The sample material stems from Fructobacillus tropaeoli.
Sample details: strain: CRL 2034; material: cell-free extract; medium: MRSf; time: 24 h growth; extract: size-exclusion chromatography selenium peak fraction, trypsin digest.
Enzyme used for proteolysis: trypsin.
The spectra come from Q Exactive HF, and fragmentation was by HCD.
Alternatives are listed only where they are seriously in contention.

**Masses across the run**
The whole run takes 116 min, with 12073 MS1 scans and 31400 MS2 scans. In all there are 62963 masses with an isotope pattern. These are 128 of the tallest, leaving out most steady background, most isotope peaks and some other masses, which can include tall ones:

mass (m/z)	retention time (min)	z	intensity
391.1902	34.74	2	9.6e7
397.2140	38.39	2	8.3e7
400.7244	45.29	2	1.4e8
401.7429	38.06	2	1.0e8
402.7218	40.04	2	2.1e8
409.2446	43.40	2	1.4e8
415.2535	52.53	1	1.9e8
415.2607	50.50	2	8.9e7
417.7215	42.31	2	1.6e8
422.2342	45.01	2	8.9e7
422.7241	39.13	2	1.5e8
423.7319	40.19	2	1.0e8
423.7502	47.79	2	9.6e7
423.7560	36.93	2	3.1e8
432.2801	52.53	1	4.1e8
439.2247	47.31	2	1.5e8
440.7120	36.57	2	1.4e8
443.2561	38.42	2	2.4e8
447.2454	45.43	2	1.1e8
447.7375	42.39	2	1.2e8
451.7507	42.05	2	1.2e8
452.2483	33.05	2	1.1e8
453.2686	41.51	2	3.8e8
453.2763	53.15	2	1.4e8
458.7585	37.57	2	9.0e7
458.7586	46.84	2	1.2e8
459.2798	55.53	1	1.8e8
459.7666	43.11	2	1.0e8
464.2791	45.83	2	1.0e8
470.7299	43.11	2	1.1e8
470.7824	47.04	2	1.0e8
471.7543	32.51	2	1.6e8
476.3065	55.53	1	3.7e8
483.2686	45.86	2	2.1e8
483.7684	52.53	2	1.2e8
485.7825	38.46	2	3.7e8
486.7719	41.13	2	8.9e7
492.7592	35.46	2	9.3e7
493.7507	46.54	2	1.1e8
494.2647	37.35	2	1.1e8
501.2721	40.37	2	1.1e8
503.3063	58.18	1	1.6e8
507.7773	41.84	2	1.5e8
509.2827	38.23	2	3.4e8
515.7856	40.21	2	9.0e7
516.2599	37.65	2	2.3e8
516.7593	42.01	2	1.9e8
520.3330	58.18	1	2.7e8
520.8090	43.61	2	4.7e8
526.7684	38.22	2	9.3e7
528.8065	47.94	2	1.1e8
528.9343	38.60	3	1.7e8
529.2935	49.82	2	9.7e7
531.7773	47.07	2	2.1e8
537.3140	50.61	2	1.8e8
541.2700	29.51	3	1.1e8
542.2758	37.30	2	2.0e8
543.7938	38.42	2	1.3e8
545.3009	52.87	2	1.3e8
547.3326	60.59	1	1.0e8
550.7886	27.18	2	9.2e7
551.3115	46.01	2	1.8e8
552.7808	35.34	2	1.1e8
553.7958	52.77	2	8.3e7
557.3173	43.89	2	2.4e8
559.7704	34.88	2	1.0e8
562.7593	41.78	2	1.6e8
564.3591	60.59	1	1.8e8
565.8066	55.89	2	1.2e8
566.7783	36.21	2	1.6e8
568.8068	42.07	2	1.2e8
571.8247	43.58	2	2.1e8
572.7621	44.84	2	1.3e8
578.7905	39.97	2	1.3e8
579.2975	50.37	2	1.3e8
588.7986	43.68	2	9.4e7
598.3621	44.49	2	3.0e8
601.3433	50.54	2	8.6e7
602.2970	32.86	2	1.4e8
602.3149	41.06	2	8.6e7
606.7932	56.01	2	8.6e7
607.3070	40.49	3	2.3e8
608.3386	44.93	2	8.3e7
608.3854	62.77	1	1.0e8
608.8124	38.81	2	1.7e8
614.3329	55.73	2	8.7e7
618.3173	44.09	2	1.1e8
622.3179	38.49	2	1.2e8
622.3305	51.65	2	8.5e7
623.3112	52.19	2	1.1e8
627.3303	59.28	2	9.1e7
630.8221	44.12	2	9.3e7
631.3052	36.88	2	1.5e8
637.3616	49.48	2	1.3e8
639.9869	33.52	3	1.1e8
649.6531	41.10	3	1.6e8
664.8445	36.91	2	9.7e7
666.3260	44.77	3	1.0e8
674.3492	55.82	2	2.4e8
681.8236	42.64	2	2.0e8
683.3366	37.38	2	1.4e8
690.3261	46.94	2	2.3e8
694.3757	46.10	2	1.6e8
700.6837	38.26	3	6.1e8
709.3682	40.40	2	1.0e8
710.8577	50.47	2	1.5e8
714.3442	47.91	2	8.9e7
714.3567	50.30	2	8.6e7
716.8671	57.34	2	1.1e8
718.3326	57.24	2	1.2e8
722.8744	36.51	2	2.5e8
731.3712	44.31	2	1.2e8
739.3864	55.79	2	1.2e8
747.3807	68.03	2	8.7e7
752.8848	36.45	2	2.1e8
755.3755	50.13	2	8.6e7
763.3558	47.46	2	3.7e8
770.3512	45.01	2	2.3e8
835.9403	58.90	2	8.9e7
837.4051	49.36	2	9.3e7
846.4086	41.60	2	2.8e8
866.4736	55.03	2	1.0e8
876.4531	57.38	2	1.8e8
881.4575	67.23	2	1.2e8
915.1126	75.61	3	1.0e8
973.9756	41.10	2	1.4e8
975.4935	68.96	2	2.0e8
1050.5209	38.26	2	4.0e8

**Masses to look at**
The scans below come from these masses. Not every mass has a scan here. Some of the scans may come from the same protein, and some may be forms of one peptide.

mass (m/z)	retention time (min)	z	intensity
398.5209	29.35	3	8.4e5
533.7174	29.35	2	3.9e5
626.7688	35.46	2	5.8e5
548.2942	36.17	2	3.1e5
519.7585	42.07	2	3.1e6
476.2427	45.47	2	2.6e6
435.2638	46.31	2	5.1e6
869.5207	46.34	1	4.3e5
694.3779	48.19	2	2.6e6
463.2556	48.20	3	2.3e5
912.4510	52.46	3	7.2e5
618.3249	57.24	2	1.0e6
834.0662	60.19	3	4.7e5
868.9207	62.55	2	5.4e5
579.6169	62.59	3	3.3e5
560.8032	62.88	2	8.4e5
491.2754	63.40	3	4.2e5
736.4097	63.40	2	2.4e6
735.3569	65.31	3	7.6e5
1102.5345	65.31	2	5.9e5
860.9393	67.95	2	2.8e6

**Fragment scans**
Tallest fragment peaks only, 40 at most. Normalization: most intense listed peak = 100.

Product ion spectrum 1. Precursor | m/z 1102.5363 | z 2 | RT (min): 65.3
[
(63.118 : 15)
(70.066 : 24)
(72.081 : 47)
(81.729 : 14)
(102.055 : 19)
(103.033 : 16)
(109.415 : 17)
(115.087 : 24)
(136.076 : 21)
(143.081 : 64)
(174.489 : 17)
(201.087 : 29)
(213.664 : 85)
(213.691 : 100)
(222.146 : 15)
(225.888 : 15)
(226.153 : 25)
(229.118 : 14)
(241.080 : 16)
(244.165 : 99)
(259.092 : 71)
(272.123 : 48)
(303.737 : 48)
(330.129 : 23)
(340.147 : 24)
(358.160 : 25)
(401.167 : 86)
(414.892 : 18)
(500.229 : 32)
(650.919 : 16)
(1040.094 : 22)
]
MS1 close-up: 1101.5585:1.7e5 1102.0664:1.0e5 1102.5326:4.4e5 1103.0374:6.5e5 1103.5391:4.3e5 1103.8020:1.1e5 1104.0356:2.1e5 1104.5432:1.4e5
Peak labels: 244.165 [y2], 143.081 [b2], 272.123 [b3], 401.167 [b4], 500.229 [b5], 226.153 [y2-H2O], 115.087 [a2], 330.129 [int AEE], 340.147 [int EEV-H2O], 358.160 [int EEV], 70.066 [Imm-P], 72.081 [Imm-V], 102.055 [Imm-E]
Candidate sequences: {"AAEEVEDVDLTQVDFADLPK": 0.90}
Source protein: UvrABC system protein B (uvrB, A0ABM9MZS2)

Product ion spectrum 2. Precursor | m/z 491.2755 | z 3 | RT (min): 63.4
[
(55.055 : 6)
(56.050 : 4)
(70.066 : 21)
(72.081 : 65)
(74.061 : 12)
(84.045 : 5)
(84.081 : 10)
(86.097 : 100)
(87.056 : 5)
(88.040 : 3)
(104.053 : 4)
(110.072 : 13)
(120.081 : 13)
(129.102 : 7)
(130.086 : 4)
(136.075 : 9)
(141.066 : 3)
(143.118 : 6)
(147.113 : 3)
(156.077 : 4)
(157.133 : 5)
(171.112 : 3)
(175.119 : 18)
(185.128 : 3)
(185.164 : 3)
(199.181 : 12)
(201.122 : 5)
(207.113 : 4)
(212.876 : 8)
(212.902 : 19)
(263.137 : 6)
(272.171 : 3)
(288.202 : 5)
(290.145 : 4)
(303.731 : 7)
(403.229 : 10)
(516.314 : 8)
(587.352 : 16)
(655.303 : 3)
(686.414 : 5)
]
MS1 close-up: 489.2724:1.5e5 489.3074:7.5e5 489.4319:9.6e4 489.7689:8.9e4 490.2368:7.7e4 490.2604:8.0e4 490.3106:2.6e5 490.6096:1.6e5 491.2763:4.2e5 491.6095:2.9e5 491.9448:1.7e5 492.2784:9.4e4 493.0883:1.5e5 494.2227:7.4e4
Peak labels: 175.119 [y1], 290.145 [y2], 403.229 [y3], 516.314 [y4], 587.352 [y5], 686.414 [y6], 655.303 [b7-H2O], 74.061 [a1], 171.112 [a2], 157.133 [int AL-CO], 185.128 [int AL], 70.066 [Imm-P], 72.081 [Imm-V], 86.097 [Imm-L/I], 87.056 [Imm-N], 88.040 [Imm-D]
Candidate sequences: {"TPSTNATLVALLDR": 0.90}
Source protein: Na+/H+ antiporter NhaC/MleN (NhaC) (nhaC, A0A3F3HCS3)

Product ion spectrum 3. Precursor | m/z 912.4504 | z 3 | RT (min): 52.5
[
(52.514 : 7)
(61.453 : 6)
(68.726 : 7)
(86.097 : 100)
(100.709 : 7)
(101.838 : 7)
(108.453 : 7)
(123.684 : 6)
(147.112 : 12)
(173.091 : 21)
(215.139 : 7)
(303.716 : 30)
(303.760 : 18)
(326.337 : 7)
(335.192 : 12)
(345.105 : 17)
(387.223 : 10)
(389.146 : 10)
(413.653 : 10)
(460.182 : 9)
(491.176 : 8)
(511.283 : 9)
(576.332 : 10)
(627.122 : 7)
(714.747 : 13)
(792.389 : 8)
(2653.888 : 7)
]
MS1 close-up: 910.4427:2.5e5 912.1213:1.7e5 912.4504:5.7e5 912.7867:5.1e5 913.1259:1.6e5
Peak labels: none
Candidate sequences: no confident match

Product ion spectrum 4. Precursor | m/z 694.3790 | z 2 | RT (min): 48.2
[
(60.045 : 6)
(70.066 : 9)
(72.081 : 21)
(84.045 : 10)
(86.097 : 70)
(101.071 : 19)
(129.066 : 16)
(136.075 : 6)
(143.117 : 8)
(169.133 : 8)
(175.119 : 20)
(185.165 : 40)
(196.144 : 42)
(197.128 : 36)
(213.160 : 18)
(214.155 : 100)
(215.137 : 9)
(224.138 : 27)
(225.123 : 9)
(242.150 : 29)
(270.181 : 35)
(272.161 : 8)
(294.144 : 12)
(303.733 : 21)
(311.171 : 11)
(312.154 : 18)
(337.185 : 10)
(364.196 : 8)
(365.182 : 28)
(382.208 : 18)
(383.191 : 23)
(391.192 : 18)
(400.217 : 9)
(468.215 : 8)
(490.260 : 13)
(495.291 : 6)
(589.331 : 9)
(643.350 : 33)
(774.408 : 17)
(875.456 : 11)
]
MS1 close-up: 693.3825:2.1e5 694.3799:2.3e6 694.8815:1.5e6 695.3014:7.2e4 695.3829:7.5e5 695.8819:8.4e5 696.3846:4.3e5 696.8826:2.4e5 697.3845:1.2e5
Peak labels: 175.119 [y1], 391.192 [y3], 490.260 [y4], 589.331 [y5], 774.408 [y7], 875.456 [y8], 242.150 [b2], 400.217 [b4], 224.138 [b2-H2O], 225.123 [b2-NH3], 311.171 [b3-H2O], 312.154 [b3-NH3], 382.208 [b4-H2O], 383.191 [b4-NH3], 495.291 [b5-H2O], 101.071 [a1], 214.155 [a2], 197.128 [int LT-H2O], 215.137 [int LT], 272.161 [int ISA], 60.045 [Imm-S], 72.081 [Imm-V], 84.045 [Imm-E-H2O], 86.097 [Imm-L/I]
Candidate sequences: {"QISALTGQVVSER": 0.99}
Source protein: UvrABC system protein B (uvrB, A0ABM9MZS2)

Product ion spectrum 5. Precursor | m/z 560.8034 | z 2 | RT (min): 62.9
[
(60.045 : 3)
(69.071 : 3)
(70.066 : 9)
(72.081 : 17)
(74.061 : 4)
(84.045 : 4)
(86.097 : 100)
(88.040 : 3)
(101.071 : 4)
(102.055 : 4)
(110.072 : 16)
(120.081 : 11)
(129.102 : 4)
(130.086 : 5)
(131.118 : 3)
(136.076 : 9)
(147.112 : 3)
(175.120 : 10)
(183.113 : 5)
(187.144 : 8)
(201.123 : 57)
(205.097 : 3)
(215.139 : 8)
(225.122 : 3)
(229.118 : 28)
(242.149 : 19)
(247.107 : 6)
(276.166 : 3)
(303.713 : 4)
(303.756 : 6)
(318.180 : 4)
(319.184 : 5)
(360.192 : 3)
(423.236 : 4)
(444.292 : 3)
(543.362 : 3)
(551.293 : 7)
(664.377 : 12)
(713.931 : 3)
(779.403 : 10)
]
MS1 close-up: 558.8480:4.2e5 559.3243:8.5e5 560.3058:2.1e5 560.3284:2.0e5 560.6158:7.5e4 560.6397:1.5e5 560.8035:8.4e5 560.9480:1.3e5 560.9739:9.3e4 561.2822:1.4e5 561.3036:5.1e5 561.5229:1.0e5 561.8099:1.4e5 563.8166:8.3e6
Peak labels: 175.120 [y1], 276.166 [y2], 423.236 [y3], 551.293 [y4], 664.377 [y5], 779.403 [y6], 229.118 [b2], 88.040 [a1], 201.123 [a2], 242.149 [int IQ], 74.061 [Imm-T], 84.045 [Imm-Q-NH3], 86.097 [Imm-L/I], 101.071 [Imm-Q], 120.081 [Imm-F]
Candidate sequences: {"DLIDIQFTR": 0.99}
Source protein: UvrABC system protein B (uvrB, A0ABM9MZS2)

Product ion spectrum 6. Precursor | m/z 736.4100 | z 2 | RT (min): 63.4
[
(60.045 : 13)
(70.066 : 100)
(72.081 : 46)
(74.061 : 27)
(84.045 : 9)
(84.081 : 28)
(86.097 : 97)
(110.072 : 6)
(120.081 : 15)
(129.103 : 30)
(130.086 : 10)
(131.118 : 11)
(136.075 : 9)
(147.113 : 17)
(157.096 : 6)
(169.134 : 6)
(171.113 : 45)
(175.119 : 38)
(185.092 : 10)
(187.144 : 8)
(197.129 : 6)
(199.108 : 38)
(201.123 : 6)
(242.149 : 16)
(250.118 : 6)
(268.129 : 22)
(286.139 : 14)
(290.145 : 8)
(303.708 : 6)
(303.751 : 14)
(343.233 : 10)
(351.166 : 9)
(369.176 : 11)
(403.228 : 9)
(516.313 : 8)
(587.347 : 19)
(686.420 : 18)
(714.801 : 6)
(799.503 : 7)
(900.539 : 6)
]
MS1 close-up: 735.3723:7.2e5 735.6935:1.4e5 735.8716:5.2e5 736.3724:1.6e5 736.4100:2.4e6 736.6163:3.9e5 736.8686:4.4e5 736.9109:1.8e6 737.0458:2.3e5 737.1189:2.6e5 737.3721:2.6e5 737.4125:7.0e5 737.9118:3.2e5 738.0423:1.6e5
Same neutral mass as scan 2, in a different charge state and at about the same time. Shared peaks include that scan's y1, y2, y3, y4, y5 and y6.
Peak labels: 175.119 [y1], 290.145 [y2], 403.228 [y3], 516.313 [y4], 587.347 [y5], 686.420 [y6], 799.503 [y7], 900.539 [y8], 199.108 [b2], 286.139 [b3], 268.129 [b3-H2O], 369.176 [b4-H2O], 74.061 [a1], 171.113 [a2], 157.096 [int PS-CO], 185.092 [int PS], 60.045 [Imm-S], 70.066 [Imm-P], 72.081 [Imm-V], 86.097 [Imm-L/I]
Candidate sequences: {"TPSTNATLVALLDR": 0.99}
Source protein: Na+/H+ antiporter NhaC/MleN (NhaC) (nhaC, A0A3F3HCS3)

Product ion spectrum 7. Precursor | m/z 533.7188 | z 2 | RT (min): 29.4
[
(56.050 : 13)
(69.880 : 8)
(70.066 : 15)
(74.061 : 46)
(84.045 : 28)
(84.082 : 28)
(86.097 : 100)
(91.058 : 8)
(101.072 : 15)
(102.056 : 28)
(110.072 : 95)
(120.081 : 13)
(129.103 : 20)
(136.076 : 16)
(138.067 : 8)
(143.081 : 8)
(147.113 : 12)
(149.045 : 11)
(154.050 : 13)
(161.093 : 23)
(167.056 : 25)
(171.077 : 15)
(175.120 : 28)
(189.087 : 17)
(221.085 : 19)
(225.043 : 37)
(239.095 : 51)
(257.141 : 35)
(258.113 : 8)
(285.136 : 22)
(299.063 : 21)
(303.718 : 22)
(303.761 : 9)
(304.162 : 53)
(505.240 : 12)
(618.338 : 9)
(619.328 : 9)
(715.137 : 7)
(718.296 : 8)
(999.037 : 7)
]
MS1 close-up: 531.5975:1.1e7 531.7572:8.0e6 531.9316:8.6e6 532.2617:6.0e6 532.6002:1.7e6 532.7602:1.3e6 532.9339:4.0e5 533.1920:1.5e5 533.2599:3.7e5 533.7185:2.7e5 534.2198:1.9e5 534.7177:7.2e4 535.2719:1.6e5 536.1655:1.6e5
Peak labels: none
Candidate sequences: no reliable match

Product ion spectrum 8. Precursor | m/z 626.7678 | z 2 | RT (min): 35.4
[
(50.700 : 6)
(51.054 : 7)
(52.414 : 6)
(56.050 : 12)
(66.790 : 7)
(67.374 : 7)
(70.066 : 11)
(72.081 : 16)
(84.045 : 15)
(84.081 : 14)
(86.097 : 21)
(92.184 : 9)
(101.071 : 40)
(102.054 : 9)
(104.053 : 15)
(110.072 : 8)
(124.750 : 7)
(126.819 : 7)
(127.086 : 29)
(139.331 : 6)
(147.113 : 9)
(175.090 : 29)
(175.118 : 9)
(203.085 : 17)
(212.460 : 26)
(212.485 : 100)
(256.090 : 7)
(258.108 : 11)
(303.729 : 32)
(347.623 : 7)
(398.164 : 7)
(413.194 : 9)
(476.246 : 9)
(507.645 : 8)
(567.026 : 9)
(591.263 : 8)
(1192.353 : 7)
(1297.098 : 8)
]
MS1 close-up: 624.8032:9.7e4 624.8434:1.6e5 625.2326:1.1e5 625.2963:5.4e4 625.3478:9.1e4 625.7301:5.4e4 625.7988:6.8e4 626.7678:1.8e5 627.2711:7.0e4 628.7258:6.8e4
Peak labels: 175.118 [y1], 476.246 [y4], 591.263 [y5], 203.085 [b2], 175.090 [a2], 84.045 [Imm-E-H2O], 101.071 [Imm-Q], 102.054 [Imm-E], 104.053 [Imm-M]
Candidate sequences: {"AMQEAMDETAR": 0.80, "something else": 0.20}
Source protein: UvrABC system protein B (uvrB, A0ABM9MZS2), if the peptide is right

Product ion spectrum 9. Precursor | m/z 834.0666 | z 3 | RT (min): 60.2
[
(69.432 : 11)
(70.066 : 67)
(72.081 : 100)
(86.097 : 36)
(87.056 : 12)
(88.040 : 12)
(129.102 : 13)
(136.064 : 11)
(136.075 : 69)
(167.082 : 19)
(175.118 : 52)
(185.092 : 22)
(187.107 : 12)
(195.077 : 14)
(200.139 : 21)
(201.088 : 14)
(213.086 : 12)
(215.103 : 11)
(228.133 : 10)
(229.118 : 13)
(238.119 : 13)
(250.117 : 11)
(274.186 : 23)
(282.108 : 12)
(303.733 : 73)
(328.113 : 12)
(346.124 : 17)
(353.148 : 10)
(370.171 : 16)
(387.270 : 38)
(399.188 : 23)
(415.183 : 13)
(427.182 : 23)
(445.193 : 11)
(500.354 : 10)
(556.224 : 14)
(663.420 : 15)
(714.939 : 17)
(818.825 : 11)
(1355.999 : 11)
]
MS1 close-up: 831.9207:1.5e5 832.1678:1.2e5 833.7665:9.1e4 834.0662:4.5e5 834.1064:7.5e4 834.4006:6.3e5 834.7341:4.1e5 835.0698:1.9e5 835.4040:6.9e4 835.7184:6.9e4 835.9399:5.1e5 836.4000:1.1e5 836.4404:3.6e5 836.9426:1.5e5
Peak labels: none
Candidate sequences: unidentified

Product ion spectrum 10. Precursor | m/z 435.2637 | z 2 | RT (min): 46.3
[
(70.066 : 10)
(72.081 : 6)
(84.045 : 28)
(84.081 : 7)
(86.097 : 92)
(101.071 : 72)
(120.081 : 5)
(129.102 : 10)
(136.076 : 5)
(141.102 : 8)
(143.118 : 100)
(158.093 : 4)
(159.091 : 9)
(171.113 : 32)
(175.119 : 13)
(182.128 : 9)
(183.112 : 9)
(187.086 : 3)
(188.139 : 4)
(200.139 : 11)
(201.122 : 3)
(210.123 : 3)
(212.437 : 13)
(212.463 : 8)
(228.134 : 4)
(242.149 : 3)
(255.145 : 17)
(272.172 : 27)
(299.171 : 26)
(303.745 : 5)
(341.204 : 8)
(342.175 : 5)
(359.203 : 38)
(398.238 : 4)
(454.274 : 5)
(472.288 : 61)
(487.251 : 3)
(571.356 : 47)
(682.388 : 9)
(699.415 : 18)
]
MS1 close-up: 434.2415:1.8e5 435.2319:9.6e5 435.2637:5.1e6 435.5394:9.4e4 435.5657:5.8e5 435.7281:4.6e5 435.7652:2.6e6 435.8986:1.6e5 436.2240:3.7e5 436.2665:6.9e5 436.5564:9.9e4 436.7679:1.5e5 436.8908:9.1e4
Peak labels: 175.119 [y1], 272.172 [y2], 359.203 [y3], 472.288 [y4], 571.356 [y5], 699.415 [y6], 171.113 [b2], 299.171 [b3], 398.238 [b4], 158.093 [y1-NH3], 255.145 [y2-NH3], 342.175 [y3-NH3], 454.274 [y4-H2O], 228.134 [y4-NH3++], 682.388 [y6-NH3], 341.204 [y6-H2O++], 143.118 [a2], 183.112 [int LS-H2O], 201.122 [int LS], 242.149 [int LQ], 70.066 [Imm-P], 72.081 [Imm-V], 84.045 [Imm-Q-NH3], 86.097 [Imm-L/I], 101.071 [Imm-Q]
Candidate sequences: {"GLQVLSPR": 0.99}
Source protein: DNA topoisomerase 4 subunit A (parC, A0ABN9YJ13)

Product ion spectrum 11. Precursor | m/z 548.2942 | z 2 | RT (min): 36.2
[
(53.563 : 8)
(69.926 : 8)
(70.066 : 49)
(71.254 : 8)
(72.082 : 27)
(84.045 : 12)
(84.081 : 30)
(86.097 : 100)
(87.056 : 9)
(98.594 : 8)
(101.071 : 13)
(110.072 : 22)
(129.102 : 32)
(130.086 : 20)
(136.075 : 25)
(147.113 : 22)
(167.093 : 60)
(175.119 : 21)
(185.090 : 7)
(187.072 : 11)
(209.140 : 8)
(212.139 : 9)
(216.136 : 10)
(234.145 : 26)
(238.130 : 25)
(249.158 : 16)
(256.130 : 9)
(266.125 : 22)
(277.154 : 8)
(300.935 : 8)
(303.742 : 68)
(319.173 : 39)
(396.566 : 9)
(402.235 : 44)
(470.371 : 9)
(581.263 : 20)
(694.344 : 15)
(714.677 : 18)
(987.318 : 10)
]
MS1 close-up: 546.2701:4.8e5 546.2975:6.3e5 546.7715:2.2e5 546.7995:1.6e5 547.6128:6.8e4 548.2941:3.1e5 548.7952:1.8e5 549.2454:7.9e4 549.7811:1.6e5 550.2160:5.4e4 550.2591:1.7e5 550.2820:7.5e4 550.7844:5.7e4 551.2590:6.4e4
Peak labels: none
Candidate sequences: unidentified

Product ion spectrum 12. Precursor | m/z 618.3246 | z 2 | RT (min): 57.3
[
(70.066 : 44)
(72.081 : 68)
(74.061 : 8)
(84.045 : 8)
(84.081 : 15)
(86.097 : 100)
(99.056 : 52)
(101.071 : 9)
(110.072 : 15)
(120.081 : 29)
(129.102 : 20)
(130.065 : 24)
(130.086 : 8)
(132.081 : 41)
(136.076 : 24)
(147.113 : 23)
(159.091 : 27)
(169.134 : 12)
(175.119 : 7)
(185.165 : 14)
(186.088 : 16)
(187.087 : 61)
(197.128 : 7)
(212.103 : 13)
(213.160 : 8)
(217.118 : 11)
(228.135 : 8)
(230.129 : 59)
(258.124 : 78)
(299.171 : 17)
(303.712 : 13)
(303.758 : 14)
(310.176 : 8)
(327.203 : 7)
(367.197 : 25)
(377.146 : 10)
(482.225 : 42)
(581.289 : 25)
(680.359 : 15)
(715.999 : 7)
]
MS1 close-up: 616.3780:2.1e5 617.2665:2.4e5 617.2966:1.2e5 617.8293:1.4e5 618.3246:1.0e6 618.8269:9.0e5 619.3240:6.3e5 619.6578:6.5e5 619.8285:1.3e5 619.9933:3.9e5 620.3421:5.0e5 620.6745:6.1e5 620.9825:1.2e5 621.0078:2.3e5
Peak labels: 147.113 [y1], 310.176 [y2], 367.197 [y3], 482.225 [y4], 581.289 [y5], 680.359 [y6], 258.124 [b2], 129.102 [y1-H2O], 130.086 [y1-NH3], 230.129 [a2], 185.165 [int LV-CO], 186.088 [int AN], 213.160 [int LV], 228.135 [int NL], 299.171 [int ANL], 327.203 [int NLV], 72.081 [Imm-V], 84.081 [Imm-K-NH3], 86.097 [Imm-L/I], 136.076 [Imm-Y], 159.091 [Imm-W]
Candidate sequences: {"AWANLVVN[Deamidated]GYK": 0.99}
Source protein: Na+/H+ antiporter NhaC/MleN (NhaC) (nhaC, A0A3F3HCS3)

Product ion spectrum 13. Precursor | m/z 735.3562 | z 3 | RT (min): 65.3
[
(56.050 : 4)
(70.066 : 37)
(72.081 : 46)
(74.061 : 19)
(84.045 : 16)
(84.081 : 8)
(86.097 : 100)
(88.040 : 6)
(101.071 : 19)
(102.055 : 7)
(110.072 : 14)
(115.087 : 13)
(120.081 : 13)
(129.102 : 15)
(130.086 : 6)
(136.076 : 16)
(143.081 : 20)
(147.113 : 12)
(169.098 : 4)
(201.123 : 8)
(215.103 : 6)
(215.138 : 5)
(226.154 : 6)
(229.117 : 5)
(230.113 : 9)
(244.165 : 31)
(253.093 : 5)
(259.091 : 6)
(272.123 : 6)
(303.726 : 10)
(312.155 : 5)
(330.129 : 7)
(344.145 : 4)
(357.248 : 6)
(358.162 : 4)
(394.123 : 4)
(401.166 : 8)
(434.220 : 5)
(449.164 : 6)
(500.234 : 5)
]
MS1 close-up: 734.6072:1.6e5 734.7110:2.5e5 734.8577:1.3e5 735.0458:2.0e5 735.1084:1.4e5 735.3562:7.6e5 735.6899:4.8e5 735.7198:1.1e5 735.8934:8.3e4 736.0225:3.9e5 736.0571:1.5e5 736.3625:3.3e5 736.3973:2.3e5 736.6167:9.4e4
The same neutral mass as scan 1, at another charge and at about the same time. Recurring here: that scan's b2, b3, b4, b5 and y2.
Peak labels: 147.113 [y1], 74.061 [y1++], 244.165 [y2], 357.248 [y3], 143.081 [b2], 272.123 [b3], 401.166 [b4], 500.234 [b5], 129.102 [y1-H2O], 130.086 [y1-NH3], 226.154 [y2-H2O], 115.087 [a2], 201.123 [int EV-CO], 215.103 [int DV], 215.138 [int LT], 229.117 [int EV], 230.113 [int TQ], 259.091 [int EE], 330.129 [int AEE], 344.145 [int VED], 358.162 [int EEV], 449.164 [int DFAD], 70.066 [Imm-P], 72.081 [Imm-V], 84.045 [Imm-E-H2O], 84.081 [Imm-K-NH3], 86.097 [Imm-L/I], 88.040 [Imm-D], 101.071 [Imm-Q], 102.055 [Imm-E], 120.081 [Imm-F]
Candidate sequences: {"AAEEVEDVDLTQVDFADLPK": 0.90}
Source protein: UvrABC system protein B (uvrB, A0ABM9MZS2)

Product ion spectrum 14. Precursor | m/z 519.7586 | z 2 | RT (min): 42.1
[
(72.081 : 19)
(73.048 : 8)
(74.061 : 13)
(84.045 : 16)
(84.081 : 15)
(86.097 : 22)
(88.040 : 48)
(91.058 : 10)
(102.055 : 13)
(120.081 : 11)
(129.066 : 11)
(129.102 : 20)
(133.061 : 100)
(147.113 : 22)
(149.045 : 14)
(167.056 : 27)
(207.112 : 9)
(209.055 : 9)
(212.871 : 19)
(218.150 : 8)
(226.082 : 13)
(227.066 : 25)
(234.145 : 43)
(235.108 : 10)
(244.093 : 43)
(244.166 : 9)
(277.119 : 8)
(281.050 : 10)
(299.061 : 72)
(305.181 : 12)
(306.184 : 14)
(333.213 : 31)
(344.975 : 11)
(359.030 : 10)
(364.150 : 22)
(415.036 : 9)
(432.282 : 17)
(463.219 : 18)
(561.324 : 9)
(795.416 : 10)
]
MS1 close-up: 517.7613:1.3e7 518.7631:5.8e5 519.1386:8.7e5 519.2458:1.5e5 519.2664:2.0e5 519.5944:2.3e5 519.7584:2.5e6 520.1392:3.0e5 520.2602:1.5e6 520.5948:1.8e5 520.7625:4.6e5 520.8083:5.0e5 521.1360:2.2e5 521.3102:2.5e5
Peak labels: 147.113 [y1], 234.145 [y2], 333.213 [y3], 432.282 [y4], 561.324 [y5], 795.416 [y7], 244.093 [b2], 129.102 [y1-H2O], 226.082 [b2-H2O], 227.066 [b2-NH3], 88.040 [a1], 364.150 [int SFE], 463.219 [int SFEV], 72.081 [Imm-V], 84.045 [Imm-E-H2O], 84.081 [Imm-K-NH3], 102.055 [Imm-E], 120.081 [Imm-F]
Candidate sequences: {"DQSFEVVSK": 0.99}
Source protein: UvrABC system protein B (uvrB, A0ABM9MZS2)

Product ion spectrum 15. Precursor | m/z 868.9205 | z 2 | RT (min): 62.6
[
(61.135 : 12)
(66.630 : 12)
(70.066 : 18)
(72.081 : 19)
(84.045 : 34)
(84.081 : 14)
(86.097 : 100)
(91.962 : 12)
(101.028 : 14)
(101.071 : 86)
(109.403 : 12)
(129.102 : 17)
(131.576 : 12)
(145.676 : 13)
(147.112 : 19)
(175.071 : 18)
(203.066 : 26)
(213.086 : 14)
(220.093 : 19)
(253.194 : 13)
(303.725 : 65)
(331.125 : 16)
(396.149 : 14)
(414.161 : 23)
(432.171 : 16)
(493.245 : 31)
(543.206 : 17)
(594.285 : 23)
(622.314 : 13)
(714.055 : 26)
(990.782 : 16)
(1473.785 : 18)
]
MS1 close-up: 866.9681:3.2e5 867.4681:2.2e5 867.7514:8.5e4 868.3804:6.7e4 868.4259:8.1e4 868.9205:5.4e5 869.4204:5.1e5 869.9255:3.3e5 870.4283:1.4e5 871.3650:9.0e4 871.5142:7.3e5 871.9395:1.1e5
Peak labels: 147.112 [y1], 493.245 [y4], 594.285 [y5], 203.066 [b2], 331.125 [b3], 432.171 [b4], 129.102 [y1-H2O], 414.161 [b4-H2O], 543.206 [b5-H2O], 175.071 [a2], 84.045 [Imm-E-H2O], 84.081 [Imm-K-NH3], 86.097 [Imm-L/I], 101.071 [Imm-Q]
Candidate sequences: {"SDQTEILENLTSQMK": 0.90}
Source protein: UvrABC system protein B (uvrB, A0ABM9MZS2)

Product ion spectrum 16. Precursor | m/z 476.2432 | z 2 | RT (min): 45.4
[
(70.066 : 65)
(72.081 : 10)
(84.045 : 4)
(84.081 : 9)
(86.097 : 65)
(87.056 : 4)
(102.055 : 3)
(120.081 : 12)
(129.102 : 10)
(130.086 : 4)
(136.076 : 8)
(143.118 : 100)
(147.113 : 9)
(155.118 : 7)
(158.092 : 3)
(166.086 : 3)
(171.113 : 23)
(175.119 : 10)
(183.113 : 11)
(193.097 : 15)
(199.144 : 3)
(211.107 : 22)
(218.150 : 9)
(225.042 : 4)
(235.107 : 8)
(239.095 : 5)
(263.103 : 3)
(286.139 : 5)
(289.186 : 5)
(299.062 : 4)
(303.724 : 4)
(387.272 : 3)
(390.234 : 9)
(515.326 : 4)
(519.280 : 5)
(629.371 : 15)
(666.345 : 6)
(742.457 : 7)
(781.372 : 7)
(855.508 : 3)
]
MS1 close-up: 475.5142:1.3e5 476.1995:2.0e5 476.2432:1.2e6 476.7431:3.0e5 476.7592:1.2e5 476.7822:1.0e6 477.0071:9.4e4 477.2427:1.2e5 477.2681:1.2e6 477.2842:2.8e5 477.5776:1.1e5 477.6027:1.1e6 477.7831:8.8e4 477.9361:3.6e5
Peak labels: 147.113 [y1], 218.150 [y2], 289.186 [y3], 390.234 [y4], 519.280 [y5], 666.345 [y6], 781.372 [y7], 171.113 [b2], 286.139 [b3], 129.102 [y1-H2O], 130.086 [y1-NH3], 143.118 [a2], 235.107 [int DF-CO], 263.103 [int DF], 84.045 [Imm-E-H2O], 84.081 [Imm-K-NH3], 86.097 [Imm-L/I], 102.055 [Imm-E], 120.081 [Imm-F]
Candidate sequences: {"GLDFETAAK": 0.99}
Source protein: UvrABC system protein B (uvrB, A0ABM9MZS2)

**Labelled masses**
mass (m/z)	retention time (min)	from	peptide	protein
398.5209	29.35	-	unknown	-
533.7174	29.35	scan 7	unknown	-
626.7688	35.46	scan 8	AMQEAMDETAR (uncertain)	uvrB, if the peptide is right
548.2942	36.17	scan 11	unknown	-
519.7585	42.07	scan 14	DQSFEVVSK	uvrB
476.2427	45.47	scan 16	GLDFETAAK	uvrB
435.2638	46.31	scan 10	GLQVLSPR	parC
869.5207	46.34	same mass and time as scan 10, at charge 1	GLQVLSPR	parC
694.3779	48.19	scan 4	QISALTGQVVSER	uvrB
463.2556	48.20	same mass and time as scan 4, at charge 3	QISALTGQVVSER	uvrB
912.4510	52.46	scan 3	unknown	-
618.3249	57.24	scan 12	AWANLVVN[Deamidated]GYK	nhaC
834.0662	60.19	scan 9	unknown	-
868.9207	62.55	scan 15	SDQTEILENLTSQMK	uvrB
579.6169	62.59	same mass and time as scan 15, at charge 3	SDQTEILENLTSQMK	uvrB
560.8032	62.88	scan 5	DLIDIQFTR	uvrB
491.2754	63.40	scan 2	TPSTNATLVALLDR	nhaC
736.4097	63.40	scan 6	TPSTNATLVALLDR	nhaC
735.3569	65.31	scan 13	AAEEVEDVDLTQVDFADLPK	uvrB
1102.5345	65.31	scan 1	AAEEVEDVDLTQVDFADLPK	uvrB
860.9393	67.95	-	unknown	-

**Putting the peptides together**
- Scans 1, 4, 5, 13, 14, 15 and 16: 6 peptides of UvrABC system protein B (uvrB, A0ABM9MZS2). These scans cover residues 7-15, 180-188, 231-243, 608-642 and 647-655 of its 669 residues. Scan 8 may belong here too.
- Scans 2, 6 and 12: 2 peptides of Na+/H+ antiporter NhaC/MleN (NhaC) (nhaC, A0A3F3HCS3). These scans cover residues 275-299 of its 457 residues.